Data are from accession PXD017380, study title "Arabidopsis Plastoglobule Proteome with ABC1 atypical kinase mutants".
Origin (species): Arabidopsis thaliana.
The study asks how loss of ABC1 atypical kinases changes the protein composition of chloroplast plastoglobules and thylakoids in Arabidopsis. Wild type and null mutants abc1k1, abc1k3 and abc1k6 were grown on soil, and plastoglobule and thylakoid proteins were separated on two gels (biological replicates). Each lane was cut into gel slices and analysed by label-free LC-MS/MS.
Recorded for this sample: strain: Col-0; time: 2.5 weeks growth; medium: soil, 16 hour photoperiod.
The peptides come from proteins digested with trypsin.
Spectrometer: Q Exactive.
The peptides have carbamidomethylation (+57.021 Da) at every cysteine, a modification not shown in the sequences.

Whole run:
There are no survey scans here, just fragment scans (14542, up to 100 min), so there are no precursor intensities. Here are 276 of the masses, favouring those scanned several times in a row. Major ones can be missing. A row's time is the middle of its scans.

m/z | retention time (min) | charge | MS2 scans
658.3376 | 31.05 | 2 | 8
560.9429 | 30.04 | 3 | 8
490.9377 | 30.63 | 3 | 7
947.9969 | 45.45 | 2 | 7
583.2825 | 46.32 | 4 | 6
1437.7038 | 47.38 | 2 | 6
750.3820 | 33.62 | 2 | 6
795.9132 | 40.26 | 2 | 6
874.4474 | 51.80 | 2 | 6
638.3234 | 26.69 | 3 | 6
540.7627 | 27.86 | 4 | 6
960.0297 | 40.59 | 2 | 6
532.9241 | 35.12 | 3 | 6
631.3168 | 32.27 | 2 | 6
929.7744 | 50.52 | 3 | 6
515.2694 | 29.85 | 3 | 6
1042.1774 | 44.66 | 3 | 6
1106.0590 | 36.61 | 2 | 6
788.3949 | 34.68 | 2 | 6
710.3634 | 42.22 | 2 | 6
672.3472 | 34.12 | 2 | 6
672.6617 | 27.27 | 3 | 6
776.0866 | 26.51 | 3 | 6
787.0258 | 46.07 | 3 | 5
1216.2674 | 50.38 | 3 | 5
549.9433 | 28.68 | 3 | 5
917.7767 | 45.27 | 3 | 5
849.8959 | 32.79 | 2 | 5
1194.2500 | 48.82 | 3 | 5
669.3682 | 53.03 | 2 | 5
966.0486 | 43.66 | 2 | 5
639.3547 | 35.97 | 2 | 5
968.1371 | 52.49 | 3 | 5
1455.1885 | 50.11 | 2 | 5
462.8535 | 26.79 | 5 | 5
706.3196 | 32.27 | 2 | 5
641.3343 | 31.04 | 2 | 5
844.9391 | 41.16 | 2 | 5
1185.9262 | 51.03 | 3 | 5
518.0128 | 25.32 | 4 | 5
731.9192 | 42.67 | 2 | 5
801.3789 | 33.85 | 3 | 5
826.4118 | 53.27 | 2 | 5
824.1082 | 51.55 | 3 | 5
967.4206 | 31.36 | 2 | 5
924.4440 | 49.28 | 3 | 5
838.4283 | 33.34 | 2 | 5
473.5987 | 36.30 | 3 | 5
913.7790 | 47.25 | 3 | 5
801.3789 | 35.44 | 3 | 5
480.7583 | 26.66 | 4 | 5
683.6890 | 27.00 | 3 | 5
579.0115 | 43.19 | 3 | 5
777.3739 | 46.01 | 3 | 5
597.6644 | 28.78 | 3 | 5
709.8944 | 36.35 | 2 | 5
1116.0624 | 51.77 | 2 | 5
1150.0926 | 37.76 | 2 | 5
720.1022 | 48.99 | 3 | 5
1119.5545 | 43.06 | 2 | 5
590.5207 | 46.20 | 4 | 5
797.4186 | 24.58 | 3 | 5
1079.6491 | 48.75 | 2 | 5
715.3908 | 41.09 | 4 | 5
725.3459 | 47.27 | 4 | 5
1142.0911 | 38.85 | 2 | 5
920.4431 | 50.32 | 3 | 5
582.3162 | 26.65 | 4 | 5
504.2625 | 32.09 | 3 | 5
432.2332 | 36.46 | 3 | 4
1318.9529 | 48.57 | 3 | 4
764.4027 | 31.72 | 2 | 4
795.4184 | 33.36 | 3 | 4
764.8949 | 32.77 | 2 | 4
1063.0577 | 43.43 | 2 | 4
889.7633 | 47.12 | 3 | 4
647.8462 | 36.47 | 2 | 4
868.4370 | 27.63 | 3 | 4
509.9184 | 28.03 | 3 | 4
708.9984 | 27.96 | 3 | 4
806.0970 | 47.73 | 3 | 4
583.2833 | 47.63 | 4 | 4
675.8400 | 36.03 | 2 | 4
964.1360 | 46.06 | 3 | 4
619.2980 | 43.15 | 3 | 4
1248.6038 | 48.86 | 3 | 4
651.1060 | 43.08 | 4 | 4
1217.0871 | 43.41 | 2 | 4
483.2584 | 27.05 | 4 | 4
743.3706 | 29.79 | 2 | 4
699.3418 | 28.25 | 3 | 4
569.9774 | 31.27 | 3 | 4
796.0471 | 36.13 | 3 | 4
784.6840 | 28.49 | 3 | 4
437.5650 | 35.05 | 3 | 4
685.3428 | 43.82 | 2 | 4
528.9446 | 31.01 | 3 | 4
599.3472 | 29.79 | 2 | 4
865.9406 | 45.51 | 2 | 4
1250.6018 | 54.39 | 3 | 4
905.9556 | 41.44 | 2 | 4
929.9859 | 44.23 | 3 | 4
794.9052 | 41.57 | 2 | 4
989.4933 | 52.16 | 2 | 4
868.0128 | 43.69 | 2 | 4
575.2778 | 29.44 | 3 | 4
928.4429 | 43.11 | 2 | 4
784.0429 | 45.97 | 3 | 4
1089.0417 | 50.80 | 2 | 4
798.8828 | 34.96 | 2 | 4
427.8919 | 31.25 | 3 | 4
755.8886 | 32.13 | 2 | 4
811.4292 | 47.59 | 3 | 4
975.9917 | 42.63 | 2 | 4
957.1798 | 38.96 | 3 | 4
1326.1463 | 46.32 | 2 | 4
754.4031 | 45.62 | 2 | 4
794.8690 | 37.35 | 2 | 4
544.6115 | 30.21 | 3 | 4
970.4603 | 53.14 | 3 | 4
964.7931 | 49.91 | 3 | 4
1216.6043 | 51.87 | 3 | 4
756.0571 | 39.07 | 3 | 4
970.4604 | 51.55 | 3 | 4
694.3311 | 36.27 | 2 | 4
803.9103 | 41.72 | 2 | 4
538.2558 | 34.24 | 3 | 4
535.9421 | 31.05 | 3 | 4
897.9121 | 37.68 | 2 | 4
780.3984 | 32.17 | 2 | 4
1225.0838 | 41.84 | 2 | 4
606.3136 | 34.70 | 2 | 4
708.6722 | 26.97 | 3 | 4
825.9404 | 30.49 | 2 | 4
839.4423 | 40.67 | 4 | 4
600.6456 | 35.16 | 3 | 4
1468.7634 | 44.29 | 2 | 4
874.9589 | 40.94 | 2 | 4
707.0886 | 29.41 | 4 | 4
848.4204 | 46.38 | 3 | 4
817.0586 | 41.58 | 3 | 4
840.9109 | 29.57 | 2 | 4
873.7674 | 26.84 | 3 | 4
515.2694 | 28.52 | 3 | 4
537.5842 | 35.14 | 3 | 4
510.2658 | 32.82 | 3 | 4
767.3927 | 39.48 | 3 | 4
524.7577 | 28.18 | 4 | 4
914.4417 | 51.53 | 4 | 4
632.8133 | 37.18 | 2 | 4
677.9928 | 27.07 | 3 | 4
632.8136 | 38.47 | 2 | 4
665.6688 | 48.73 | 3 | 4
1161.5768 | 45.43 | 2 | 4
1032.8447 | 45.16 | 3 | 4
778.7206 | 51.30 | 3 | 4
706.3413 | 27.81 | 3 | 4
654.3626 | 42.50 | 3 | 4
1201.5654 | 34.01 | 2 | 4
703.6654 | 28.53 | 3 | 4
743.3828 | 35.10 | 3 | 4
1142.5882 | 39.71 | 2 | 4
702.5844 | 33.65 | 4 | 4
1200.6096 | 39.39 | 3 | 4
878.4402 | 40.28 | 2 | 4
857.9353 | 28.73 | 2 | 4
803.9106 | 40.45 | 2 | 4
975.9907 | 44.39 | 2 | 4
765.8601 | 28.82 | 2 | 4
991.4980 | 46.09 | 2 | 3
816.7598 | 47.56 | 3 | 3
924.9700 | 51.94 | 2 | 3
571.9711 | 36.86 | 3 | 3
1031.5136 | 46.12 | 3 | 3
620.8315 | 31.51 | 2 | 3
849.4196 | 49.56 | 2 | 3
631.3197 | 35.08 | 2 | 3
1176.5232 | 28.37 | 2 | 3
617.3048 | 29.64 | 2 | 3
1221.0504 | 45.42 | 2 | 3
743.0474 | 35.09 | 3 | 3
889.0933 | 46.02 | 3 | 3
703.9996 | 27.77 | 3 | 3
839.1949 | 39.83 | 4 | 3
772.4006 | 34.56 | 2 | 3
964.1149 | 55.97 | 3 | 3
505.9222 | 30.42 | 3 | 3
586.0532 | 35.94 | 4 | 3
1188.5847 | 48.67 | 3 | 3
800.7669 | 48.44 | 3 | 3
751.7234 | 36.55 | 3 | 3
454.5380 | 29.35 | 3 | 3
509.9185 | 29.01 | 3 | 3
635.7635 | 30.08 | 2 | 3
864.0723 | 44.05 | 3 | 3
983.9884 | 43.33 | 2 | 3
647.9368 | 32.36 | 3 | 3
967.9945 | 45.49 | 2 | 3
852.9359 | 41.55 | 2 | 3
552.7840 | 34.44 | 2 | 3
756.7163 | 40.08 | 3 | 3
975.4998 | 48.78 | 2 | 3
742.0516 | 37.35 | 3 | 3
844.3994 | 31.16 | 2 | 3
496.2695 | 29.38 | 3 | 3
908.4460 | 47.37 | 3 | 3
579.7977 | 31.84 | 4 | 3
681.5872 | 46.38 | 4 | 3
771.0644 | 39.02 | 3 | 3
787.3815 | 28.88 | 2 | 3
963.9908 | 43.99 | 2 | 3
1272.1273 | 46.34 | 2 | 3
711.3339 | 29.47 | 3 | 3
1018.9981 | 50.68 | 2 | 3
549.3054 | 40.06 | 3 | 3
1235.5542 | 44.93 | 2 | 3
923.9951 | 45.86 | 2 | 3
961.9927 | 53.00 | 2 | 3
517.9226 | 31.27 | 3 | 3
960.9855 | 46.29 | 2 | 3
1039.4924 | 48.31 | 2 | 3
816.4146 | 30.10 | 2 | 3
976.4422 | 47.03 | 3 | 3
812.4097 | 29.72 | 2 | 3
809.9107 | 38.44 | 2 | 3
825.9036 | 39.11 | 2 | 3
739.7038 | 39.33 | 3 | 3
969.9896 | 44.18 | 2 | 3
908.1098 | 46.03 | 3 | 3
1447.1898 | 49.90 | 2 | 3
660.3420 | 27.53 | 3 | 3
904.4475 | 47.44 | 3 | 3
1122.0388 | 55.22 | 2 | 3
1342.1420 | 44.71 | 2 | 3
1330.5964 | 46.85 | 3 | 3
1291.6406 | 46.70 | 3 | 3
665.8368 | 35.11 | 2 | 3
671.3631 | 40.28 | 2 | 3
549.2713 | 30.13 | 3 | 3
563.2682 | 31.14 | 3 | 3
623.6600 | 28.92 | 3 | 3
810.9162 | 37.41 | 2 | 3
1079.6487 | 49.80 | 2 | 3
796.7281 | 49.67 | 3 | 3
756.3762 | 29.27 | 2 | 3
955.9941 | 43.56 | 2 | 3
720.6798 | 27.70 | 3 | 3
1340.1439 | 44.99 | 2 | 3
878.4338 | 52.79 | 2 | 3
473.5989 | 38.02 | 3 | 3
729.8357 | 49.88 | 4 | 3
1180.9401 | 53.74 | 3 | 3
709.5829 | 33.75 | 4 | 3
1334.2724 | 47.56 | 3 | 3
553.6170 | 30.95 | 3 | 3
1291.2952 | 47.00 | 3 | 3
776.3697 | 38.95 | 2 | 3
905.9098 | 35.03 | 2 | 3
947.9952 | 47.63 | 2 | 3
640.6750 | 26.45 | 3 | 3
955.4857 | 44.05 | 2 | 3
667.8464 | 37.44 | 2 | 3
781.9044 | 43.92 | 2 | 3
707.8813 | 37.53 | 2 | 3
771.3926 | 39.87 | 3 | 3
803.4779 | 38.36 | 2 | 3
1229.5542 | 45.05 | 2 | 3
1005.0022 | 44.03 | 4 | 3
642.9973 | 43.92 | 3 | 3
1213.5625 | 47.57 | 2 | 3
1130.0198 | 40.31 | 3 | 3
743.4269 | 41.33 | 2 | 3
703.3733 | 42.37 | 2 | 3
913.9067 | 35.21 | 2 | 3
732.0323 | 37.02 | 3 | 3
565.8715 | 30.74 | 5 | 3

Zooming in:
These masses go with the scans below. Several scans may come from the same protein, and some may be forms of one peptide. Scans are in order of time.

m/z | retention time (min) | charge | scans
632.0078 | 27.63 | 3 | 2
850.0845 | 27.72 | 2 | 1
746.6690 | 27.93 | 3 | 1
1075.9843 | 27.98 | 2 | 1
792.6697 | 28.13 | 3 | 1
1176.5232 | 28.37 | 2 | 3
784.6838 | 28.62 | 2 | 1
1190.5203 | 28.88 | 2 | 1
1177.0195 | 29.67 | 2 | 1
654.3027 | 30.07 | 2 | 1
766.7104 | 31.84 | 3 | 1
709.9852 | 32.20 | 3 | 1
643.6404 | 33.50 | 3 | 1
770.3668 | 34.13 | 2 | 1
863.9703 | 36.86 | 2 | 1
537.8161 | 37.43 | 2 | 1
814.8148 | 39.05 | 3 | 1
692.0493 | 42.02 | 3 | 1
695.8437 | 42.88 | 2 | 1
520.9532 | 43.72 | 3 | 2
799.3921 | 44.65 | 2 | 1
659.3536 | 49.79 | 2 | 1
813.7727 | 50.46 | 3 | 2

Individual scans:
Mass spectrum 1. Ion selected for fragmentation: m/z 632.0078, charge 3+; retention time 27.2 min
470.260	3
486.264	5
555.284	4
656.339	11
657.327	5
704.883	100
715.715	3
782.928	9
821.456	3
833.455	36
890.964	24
Interpretation: LDTK(+27.99)PVSRPVASEPVDR, probability 30%; or anything else, probability 70%
Peak annotations: b4 = 486.264, b13²⁺ = 704.883, y14²⁺ = 782.928, y15²⁺ = 833.455, y16²⁺ = 890.964

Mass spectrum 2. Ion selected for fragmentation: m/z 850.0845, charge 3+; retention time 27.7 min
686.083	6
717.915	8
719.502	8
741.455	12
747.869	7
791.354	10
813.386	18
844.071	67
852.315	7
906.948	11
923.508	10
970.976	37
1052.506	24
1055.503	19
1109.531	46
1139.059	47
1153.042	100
Interpretation: PVSRPVASEPVDREYEEYNSPK, probability 60%; or anything else, probability 40%
Peak annotations: y13²⁺ = 813.386, prec-H2O³⁺ = 844.071, b9 = 923.508, b17²⁺ = 970.976, b18²⁺ = 1052.506, b19²⁺ = 1109.531, b20²⁺ = 1153.042

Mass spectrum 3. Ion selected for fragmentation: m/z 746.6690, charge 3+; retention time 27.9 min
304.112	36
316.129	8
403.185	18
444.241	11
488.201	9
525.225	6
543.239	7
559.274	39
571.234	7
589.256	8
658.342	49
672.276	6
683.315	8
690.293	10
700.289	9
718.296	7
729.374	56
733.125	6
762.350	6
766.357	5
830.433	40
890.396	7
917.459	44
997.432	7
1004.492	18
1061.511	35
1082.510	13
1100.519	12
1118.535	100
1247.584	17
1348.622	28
Interpretation: SSEVSAEAETEGGSSTAVDEAPK, probability 99%
Peak annotations: b3 = 304.112, b4 = 403.185, y4 = 444.241, b6-H2O = 543.239, y5 = 559.274, y6 = 658.342, b7-H2O = 672.276, b7 = 690.293, y7 = 729.374, y16-NH3²⁺ = 766.357, y8 = 830.433, y9 = 917.459, y10 = 1004.492, y11 = 1061.511, y12-H2O = 1100.519, y12 = 1118.535, y13 = 1247.584, y14 = 1348.622

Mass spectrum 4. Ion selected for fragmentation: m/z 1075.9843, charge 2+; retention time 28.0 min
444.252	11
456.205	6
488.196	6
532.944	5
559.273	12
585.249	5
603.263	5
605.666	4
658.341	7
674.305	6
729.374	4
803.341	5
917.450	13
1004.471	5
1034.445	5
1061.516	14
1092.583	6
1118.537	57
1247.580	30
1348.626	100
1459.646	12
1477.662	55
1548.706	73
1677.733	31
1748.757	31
Against scan 3, this peptide measures about 87.03 Da lighter. Shared peaks include that scan's y6, y7, y9, y10, y11, y12, y13 and y14. Shifted by that mass: that scan's b7 to 603.263 (b6 here).
Interpretation: SEVSAEAETEGGSSTAVDEAPK, probability 99%
Peak annotations: y4 = 444.252, b5-H2O = 456.205, y5 = 559.273, b6-H2O = 585.249, b6 = 603.263, y6 = 658.341, b7 = 674.305, y7 = 729.374, b8 = 803.341, y9 = 917.450, y10 = 1004.471, y11 = 1061.516, y12 = 1118.537, y13 = 1247.580, y14 = 1348.626, y15-H2O = 1459.646, y15 = 1477.662, y16 = 1548.706, y17 = 1677.733, y18 = 1748.757

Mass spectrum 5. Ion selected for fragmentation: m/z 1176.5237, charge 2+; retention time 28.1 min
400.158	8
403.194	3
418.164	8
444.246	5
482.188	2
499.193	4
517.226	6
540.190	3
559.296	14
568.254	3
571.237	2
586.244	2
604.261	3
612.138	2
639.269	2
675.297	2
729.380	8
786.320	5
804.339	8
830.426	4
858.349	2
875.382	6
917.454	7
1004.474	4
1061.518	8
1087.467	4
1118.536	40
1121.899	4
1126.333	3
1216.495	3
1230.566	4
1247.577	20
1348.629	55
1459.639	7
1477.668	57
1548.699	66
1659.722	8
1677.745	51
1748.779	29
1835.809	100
Compared with scan 3, this peptide measures about 114.05 Da heavier. Recurring here: that scan's y4, y7, y8, y9, y11, y12, y13 and y14. Shifted by that mass: scan 3's b3 to 418.164 (b4 here), b4 to 517.226 (b5 here), b7 to 804.339 (b8 here).
Interpretation: NSSEVSAEAETEGGSSTAVDEAPK, probability 99%
Peak annotations: b4 = 418.164, y4 = 444.246, b5 = 517.226, b6-H2O = 586.244, b6 = 604.261, b7 = 675.297, y7 = 729.380, b8-H2O = 786.320, b8 = 804.339, y8 = 830.426, b9-NH3 = 858.349, b9 = 875.382, y9 = 917.454, y11 = 1061.518, b11-H2O = 1087.467, y12 = 1118.536, b12-H2O = 1216.495, y13-NH3 = 1230.566, y13 = 1247.577, y14 = 1348.629, y15-H2O = 1459.639, y15 = 1477.668, y16 = 1548.699, y17-H2O = 1659.722, y17 = 1677.745, y18 = 1748.779, y19 = 1835.809

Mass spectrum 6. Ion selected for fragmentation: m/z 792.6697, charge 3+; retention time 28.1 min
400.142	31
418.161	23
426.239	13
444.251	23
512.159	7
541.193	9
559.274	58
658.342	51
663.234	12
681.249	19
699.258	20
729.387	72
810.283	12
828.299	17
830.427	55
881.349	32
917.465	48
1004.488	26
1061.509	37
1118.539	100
Compared with scan 5, the neutral mass is about 23.95 Da heavier. The peaks in common include scan 5's y4, y7, y8, y9, y11 and y12. Shifted by that mass: that scan's b5 to 541.193, b7 to 699.258, b8 to 828.299.
Interpretation: NSSEVSAEAETEGGSSTAVDEAPK with an aluminium ion in place of three protons (+23.958 Da) (unlocalised), probability 90%
Peak annotations: y4-H2O = 426.239, y4 = 444.251, b5 = 541.193, y5 = 559.274, y6 = 658.342, b7-H2O = 681.249, b7 = 699.258, y7 = 729.387, b8-H2O = 810.283, b8 = 828.299, y8 = 830.427, y9 = 917.465, y10 = 1004.488, y11 = 1061.509, y12 = 1118.539

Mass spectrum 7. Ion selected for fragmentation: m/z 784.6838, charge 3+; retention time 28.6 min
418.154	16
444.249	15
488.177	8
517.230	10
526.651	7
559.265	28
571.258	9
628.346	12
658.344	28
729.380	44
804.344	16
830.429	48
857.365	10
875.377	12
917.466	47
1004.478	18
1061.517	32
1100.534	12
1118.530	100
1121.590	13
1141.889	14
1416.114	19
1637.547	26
Same neutral mass as scan 5, in a different charge state. Recurring here: that scan's b8, b9, y4, y7, y8, y9, y11 and y12.
Interpretation: NSSEVSAEAETEGGSSTAVDEAPK, probability 99%
Peak annotations: b4 = 418.154, y4 = 444.249, b5 = 517.230, y5 = 559.265, y6 = 658.344, y7 = 729.380, b8 = 804.344, y8 = 830.429, b9-H2O = 857.365, b9 = 875.377, y9 = 917.466, y10 = 1004.478, y11 = 1061.517, y12-H2O = 1100.534, y12 = 1118.530

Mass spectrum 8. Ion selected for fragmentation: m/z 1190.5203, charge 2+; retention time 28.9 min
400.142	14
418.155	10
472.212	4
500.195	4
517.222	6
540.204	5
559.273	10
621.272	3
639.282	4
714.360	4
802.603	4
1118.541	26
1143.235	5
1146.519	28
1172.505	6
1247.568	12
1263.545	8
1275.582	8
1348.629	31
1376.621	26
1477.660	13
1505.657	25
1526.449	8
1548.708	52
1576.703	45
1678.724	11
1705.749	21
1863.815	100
Interpretation: NSSEVSAEAET(+27.99)EGGSSTAVDEAPK, probability 10%; or NSSEVSAEAETEGGSS(+27.99)TAVDEAPK, probability 10%; or NSSEVSAEAETEGGS(+27.99)STAVDEAPK, probability 10%; or NSSEVSAEAETEGGSST(+27.99)AVDEAPK, probability 5%; or anything else, probability 65%
Peak annotations under the best match: b4-H2O = 400.142, b4 = 418.155, b5-NH3 = 500.195, b5 = 517.222, y5 = 559.273, y12 = 1118.541, y13 = 1247.568, y14 = 1376.621, y15 = 1505.657, y16 = 1576.703, y17 = 1705.749, y19 = 1863.815

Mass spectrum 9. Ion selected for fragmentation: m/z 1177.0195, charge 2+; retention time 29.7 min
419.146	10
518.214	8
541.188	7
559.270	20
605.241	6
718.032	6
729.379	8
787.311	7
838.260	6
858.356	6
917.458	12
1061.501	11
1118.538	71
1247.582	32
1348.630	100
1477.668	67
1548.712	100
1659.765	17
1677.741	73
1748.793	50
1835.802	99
Relative to scan 5, this peptide measures about 0.99 Da heavier. Recurring here: scan 5's y12, y13, y14, y15, y16, y17, y18 and y19. Shifted by that mass: scan 5's b4 to 419.146, b5 to 518.214, b6 to 605.241.
Interpretation: N(+0.98)SSEVSAEAETEGGSSTAVDEAPK, probability 95%
Peak annotations: b4 = 419.146, b5 = 518.214, y5 = 559.270, b6 = 605.241, y7 = 729.379, b8-H2O = 787.311, b9-H2O = 858.356, y9 = 917.458, y11 = 1061.501, y12 = 1118.538, y13 = 1247.582, y14 = 1348.630, y15 = 1477.668, y16 = 1548.712, y17-H2O = 1659.765, y17 = 1677.741, y18 = 1748.793, y19 = 1835.802

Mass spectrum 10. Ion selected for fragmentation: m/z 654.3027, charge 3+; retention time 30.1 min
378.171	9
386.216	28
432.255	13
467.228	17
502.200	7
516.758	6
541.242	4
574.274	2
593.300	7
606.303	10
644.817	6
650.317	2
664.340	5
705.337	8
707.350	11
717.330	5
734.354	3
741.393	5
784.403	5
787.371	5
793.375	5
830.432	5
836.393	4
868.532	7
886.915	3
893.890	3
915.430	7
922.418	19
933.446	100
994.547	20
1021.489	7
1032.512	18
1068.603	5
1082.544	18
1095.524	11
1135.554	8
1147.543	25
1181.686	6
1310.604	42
Interpretation: TSAEYVYDVPEGW(+31.99)KER, probability 90%
Peak annotations: y3 = 432.255, y7²⁺ = 467.228, y8²⁺ = 516.758, y9²⁺ = 574.274, y4 = 650.317, y11²⁺ = 705.337, y5 = 707.350, y6 = 836.393, y14²⁺ = 886.915, b15²⁺ = 893.890, y7-H2O = 915.430, y7 = 933.446, y8 = 1032.512, y9 = 1147.543, y10 = 1310.604

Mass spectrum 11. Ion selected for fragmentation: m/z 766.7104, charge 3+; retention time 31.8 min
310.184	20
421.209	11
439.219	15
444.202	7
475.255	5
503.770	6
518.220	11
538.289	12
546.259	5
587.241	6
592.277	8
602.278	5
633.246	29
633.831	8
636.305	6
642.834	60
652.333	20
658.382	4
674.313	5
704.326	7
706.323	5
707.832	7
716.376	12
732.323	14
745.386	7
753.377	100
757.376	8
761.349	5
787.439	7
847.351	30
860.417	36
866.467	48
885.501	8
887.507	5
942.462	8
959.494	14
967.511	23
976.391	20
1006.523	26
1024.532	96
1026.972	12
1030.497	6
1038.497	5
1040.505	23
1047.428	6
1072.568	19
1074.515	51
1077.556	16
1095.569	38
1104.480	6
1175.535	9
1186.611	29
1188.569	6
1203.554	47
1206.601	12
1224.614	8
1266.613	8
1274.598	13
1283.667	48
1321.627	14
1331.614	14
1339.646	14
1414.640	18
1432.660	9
Interpretation: VKPEYQDVDEAGTITNVEYK, probability 99%
Peak annotations: y3-H2O = 421.209, y3 = 439.219, y8-H2O²⁺ = 475.255, y9-H2O²⁺ = 503.770, y4 = 538.289, b10²⁺ = 602.278, y5 = 652.333, b13-H2O²⁺ = 707.832, int PEYQDV = 732.323, b6 = 745.386, y6 = 753.377, b7 = 860.417, y7 = 866.467, b8-NH3 = 942.462, b8 = 959.494, y8 = 967.511, y9-H2O = 1006.523, y9 = 1024.532, y18-H2O²⁺ = 1026.972, b9 = 1074.515, y10-H2O = 1077.556, y10 = 1095.569, b10 = 1203.554, y11-H2O = 1206.601, y11 = 1224.614, b11 = 1274.598, y12-H2O = 1321.627, b12 = 1331.614, y12 = 1339.646, b13-H2O = 1414.640, b13 = 1432.660

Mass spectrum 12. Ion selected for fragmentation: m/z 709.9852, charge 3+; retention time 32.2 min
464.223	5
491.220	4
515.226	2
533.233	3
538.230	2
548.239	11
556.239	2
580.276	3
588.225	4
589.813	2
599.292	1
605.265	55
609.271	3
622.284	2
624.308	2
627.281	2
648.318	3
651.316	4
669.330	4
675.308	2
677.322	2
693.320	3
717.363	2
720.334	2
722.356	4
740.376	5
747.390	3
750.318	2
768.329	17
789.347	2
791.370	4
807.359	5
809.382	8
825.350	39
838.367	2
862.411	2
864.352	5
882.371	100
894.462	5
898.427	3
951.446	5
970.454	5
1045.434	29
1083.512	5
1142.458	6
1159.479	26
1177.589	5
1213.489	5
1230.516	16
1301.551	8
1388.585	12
Interpretation: IYYGTAASAANYGGYGGNSDR, probability 99%
Peak annotations: y4 = 491.220, y5 = 548.239, b5-H2O = 580.276, y6 = 605.265, b6-H2O = 651.316, b6 = 669.330, b7-H2O = 722.356, y7-H2O = 750.318, y7 = 768.329, y17-H2O²⁺ = 807.359, b8-H2O = 809.382, y8 = 825.350, y9 = 882.371, b9 = 898.427, y10 = 1045.434, b11 = 1083.512, y11-NH3 = 1142.458, y11 = 1159.479, y12-NH3 = 1213.489, y12 = 1230.516, y13 = 1301.551, y14 = 1388.585

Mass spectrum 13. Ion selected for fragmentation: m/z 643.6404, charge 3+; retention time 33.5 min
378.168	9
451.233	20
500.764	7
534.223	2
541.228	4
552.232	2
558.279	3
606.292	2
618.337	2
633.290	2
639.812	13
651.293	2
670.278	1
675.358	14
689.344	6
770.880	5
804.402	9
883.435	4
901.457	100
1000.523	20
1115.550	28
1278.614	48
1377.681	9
Relative to scan 10, this peptide measures about 31.99 Da lighter. Moved by the same mass, divided by the ion's charge: that scan's y4 to 618.337, y5 to 675.358, y6 to 804.402, y7 to 901.457, y7²⁺ to 451.233.
Interpretation: TSAEYVYDVPEGWKER, probability 99%
Peak annotations: int VYD = 378.168, y7²⁺ = 451.233, y8²⁺ = 500.764, b5-H2O = 534.223, int YVYD = 541.228, b5 = 552.232, y9²⁺ = 558.279, y4 = 618.337, b6-H2O = 633.290, y10²⁺ = 639.812, y5 = 675.358, y11²⁺ = 689.344, y12²⁺ = 770.880, y6 = 804.402, y7 = 901.457, y8 = 1000.523, y9 = 1115.550, y10 = 1278.614, y11 = 1377.681

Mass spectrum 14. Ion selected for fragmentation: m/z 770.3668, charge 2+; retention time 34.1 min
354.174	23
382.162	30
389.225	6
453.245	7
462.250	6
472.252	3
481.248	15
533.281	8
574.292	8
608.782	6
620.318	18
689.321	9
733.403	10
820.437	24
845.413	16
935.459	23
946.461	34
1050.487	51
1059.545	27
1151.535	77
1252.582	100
Interpretation: SSITTDDSLSATWR, probability 99%
Peak annotations: y3 = 462.250, y4 = 533.281, y5 = 620.318, y6 = 733.403, y7 = 820.437, y8 = 935.459, y9 = 1050.487, y10 = 1151.535, y11 = 1252.582

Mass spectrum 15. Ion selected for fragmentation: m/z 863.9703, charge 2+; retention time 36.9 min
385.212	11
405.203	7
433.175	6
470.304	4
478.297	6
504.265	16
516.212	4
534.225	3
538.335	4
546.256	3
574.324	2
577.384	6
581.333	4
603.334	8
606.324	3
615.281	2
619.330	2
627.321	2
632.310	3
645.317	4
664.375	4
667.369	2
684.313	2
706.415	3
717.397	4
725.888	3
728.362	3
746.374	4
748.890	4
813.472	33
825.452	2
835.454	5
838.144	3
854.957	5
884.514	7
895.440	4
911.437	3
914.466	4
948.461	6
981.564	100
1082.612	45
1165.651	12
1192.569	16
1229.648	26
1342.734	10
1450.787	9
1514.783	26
Interpretation: LVGDLM(+15.99)TPAPLVVEEK, probability 99%
Peak annotations: b4 = 385.212, y3 = 405.203, int GDLM(+15.99) = 433.175, y4 = 504.265, b6-CH4SO = 581.333, y5 = 603.334, y11-H2O²⁺ = 606.324, b6-H2O = 627.321, int PLVVEE = 667.369, b7-H2O = 728.362, b7 = 746.374, y14-H2O²⁺ = 748.890, y7 = 813.472, prec-H2O²⁺ = 854.957, y8 = 884.514, b9 = 914.466, y9 = 981.564, y10 = 1082.612, y11-CH4SO = 1165.651, y11 = 1229.648, y12 = 1342.734, y14-CH4SO = 1450.787, y14 = 1514.783

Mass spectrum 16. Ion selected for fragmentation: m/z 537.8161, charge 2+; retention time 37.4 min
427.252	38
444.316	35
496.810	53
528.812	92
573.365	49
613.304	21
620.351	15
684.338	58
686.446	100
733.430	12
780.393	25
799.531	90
Interpretation: QM(+15.99)ILEAILK, probability 99%
Peak annotations: int ILEA = 427.252, y4 = 444.316, prec-H2O²⁺ = 528.812, y5 = 573.365, b5-H2O = 613.304, b6-H2O = 684.338, y6 = 686.446, y7 = 799.531

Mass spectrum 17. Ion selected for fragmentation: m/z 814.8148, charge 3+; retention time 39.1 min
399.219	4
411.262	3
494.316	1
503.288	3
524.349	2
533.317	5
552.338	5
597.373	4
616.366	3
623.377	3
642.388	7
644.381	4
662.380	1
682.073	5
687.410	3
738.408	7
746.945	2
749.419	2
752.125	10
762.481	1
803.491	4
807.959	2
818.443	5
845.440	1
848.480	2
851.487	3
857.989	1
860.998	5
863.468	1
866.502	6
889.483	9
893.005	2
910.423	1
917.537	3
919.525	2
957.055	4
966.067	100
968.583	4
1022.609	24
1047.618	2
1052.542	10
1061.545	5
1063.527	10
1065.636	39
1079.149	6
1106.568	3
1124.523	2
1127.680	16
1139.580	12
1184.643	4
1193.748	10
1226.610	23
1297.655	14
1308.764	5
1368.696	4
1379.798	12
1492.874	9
Interpretation: STPLLPLDILADKPPTKPLDVAK, probability 99%
Peak annotations: b4 = 399.219, y10²⁺ = 533.317, int PLDIL = 552.338, y11²⁺ = 597.373, int PLDILA = 623.377, y6 = 642.388, y14²⁺ = 746.945, y21³⁺ = 752.125, y15²⁺ = 803.491, y16²⁺ = 860.998, y17²⁺ = 917.537, y18-H2O²⁺ = 957.055, y18²⁺ = 966.067, y9 = 968.583, y19²⁺ = 1022.609, y10-H2O = 1047.618, y10 = 1065.636, y20²⁺ = 1079.149, y21²⁺ = 1127.680, y11 = 1193.748, y12 = 1308.764, y13 = 1379.798, y14 = 1492.874

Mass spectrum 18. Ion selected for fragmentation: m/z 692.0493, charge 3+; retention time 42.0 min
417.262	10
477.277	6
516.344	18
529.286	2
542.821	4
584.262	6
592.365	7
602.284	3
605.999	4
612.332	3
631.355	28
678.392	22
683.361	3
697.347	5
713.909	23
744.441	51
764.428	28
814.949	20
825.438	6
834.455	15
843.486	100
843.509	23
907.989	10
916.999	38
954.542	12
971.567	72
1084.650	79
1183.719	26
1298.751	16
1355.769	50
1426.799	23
Interpretation: AGLFGTTAGDVLQVIDVNKR, probability 99%
Peak annotations: y3 = 417.262, y8-H2O²⁺ = 477.277, b6-H2O = 529.286, y10²⁺ = 592.365, y5 = 631.355, y12²⁺ = 678.392, y13²⁺ = 713.909, y6 = 744.441, y14²⁺ = 764.428, y15²⁺ = 814.949, y16-H2O²⁺ = 834.455, y7 = 843.509, y17-H2O²⁺ = 907.989, y17²⁺ = 916.999, y8-NH3 = 954.542, y8 = 971.567, y9 = 1084.650, y10 = 1183.719, y11 = 1298.751, y12 = 1355.769, y13 = 1426.799

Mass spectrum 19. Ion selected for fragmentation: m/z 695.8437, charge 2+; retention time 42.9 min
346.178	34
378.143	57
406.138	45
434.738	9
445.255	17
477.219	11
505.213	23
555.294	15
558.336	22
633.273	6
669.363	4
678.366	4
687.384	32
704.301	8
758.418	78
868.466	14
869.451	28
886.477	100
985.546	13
Interpretation: M(+15.99)SGNVGAAEARPSK, probability 65%; or M(+15.99)SGNGVAAEARPSK, probability 10%; or anything else, probability 25%
Peak annotations under the best match: a4 = 378.143, b4 = 406.138, y9-H2O²⁺ = 434.738, b5 = 505.213, y5 = 558.336, b7 = 633.273, y6-H2O = 669.363, y6 = 687.384, b8 = 704.301, y7 = 758.418, y9-H2O = 868.466, y9-NH3 = 869.451, y9 = 886.477, y10 = 985.546

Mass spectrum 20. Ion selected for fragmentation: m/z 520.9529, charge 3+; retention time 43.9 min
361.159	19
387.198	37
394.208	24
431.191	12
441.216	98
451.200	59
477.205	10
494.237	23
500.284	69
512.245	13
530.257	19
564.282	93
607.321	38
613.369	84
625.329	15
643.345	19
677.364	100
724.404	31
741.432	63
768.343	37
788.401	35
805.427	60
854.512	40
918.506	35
Interpretation: GSTGQVLLQLLEM(+15.99)R, probability 99%
Peak annotations: y3-CH4SO = 387.198, y6-H2O²⁺ = 394.208, b5 = 431.191, y3 = 451.200, y4-CH4SO = 500.284, b6-H2O = 512.245, b6 = 530.257, y4 = 564.282, y5-CH4SO = 613.369, b7-H2O = 625.329, b7 = 643.345, y5 = 677.364, y6-CH4SO = 741.432, y6-NH3 = 788.401, y6 = 805.427, y7-CH4SO = 854.512, y7 = 918.506

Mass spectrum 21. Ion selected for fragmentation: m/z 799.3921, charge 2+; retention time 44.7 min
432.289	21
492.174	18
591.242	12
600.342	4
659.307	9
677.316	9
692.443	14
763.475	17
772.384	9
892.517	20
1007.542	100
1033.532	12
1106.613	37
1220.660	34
Interpretation: DDFNVDEAFLTIAK, probability 99%
Peak annotations: y4 = 432.289, b4 = 492.174, b5 = 591.242, y6 = 692.443, y7 = 763.475, y8 = 892.517, y9 = 1007.542, y10 = 1106.613, y11 = 1220.660

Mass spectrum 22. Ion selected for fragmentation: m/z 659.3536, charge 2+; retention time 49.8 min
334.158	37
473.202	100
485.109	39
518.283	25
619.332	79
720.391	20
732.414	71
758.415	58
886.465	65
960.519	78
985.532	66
Interpretation: (-17.03)-QFVDLLTEELK, probability 99%
Peak annotations: b4 = 473.202, y4 = 518.283, y5 = 619.332, y6 = 732.414, y8 = 960.519

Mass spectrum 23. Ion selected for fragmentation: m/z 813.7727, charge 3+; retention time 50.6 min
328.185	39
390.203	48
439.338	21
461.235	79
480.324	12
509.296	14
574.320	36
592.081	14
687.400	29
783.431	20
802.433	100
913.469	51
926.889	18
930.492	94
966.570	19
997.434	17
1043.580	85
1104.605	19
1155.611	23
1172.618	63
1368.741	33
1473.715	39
Interpretation: DVILNNLALSDVELQDLIAGADK, probability 90%
Peak annotations: b3 = 328.185, y4 = 390.203, y5 = 461.235, y6 = 574.320, y7 = 687.400, y8 = 802.433, y9-NH3 = 913.469, y9 = 930.492, b9 = 966.570, y10 = 1043.580, y21-NH3²⁺ = 1104.605, y11-NH3 = 1155.611, y11 = 1172.618, y14 = 1473.715

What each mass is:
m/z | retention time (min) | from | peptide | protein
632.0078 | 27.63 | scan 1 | LDTK(+27.99)PVSRPVASEPVDR (only a guess) | LIR1, if the peptide is right
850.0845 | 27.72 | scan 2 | PVSRPVASEPVDREYEEYNSPK (uncertain) | LIR1, if the peptide is right
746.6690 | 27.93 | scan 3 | SSEVSAEAETEGGSSTAVDEAPK | ndhU
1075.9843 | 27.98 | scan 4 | SEVSAEAETEGGSSTAVDEAPK | ndhU
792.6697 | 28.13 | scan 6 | NSSEVSAEAETEGGSSTAVDEAPK with an aluminium ion in place of three protons (+23.958 Da); the site is not settled | ndhU
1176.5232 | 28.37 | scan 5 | NSSEVSAEAETEGGSSTAVDEAPK | ndhU
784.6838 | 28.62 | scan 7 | NSSEVSAEAETEGGSSTAVDEAPK | ndhU
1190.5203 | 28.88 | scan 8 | NSSEVSAEAET(+27.99)EGGSSTAVDEAPK (only a guess) | ndhU, if the peptide is right
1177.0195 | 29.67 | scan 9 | N(+0.98)SSEVSAEAETEGGSSTAVDEAPK | ndhU
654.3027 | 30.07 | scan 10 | TSAEYVYDVPEGW(+31.99)KER | At3g63540
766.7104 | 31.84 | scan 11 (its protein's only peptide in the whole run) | VKPEYQDVDEAGTITNVEYK | MINE1 (rests on one peptide)
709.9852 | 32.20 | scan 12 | IYYGTAASAANYGGYGGNSDR | At3g63540
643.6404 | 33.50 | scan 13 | TSAEYVYDVPEGWKER | At3g63540
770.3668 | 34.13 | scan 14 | SSITTDDSLSATWR | PAP11
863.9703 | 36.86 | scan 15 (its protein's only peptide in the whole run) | LVGDLM(+15.99)TPAPLVVEEK | CBSX1 (rests on one peptide)
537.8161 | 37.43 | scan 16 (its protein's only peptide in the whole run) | QM(+15.99)ILEAILK | TOM20-4 (rests on one peptide)
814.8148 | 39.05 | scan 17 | STPLLPLDILADKPPTKPLDVAK | Translocon-associated protein subunit beta (A0A178UED6)
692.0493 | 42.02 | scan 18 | AGLFGTTAGDVLQVIDVNKR | PAP11
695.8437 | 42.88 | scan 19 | M(+15.99)SGNVGAAEARPSK (uncertain) | -
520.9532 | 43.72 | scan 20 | GSTGQVLLQLLEM(+15.99)R | rps4
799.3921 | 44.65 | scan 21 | DDFNVDEAFLTIAK | RABG3A
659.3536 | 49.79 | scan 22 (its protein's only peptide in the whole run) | (-17.03)-QFVDLLTEELK | F6I18.100 (rests on one peptide)
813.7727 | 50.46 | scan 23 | DVILNNLALSDVELQDLIAGADK | At3g63540

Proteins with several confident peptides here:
- Scans 3, 4, 5, 6, 7 and 9: 3 peptides of NAD(P)H-quinone oxidoreductase subunit U, chloroplastic (ndhU, Q84VQ4). These scans cover residues 48-71 of its 218 residues. Scan 8 may belong here too.
- Scans 10, 12, 13 and 23: 3 peptides of Thylakoid lumenal 19 kDa protein, chloroplastic (At3g63540, P82658). These scans cover residues 60-80, 82-97 and 138-160 of its 229 residues.
- Scans 14 and 18: 2 peptides of Probable plastid-lipid-associated protein 11, chloroplastic (PAP11, O81304). These scans cover residues 76-89 and 105-124 of its 212 residues.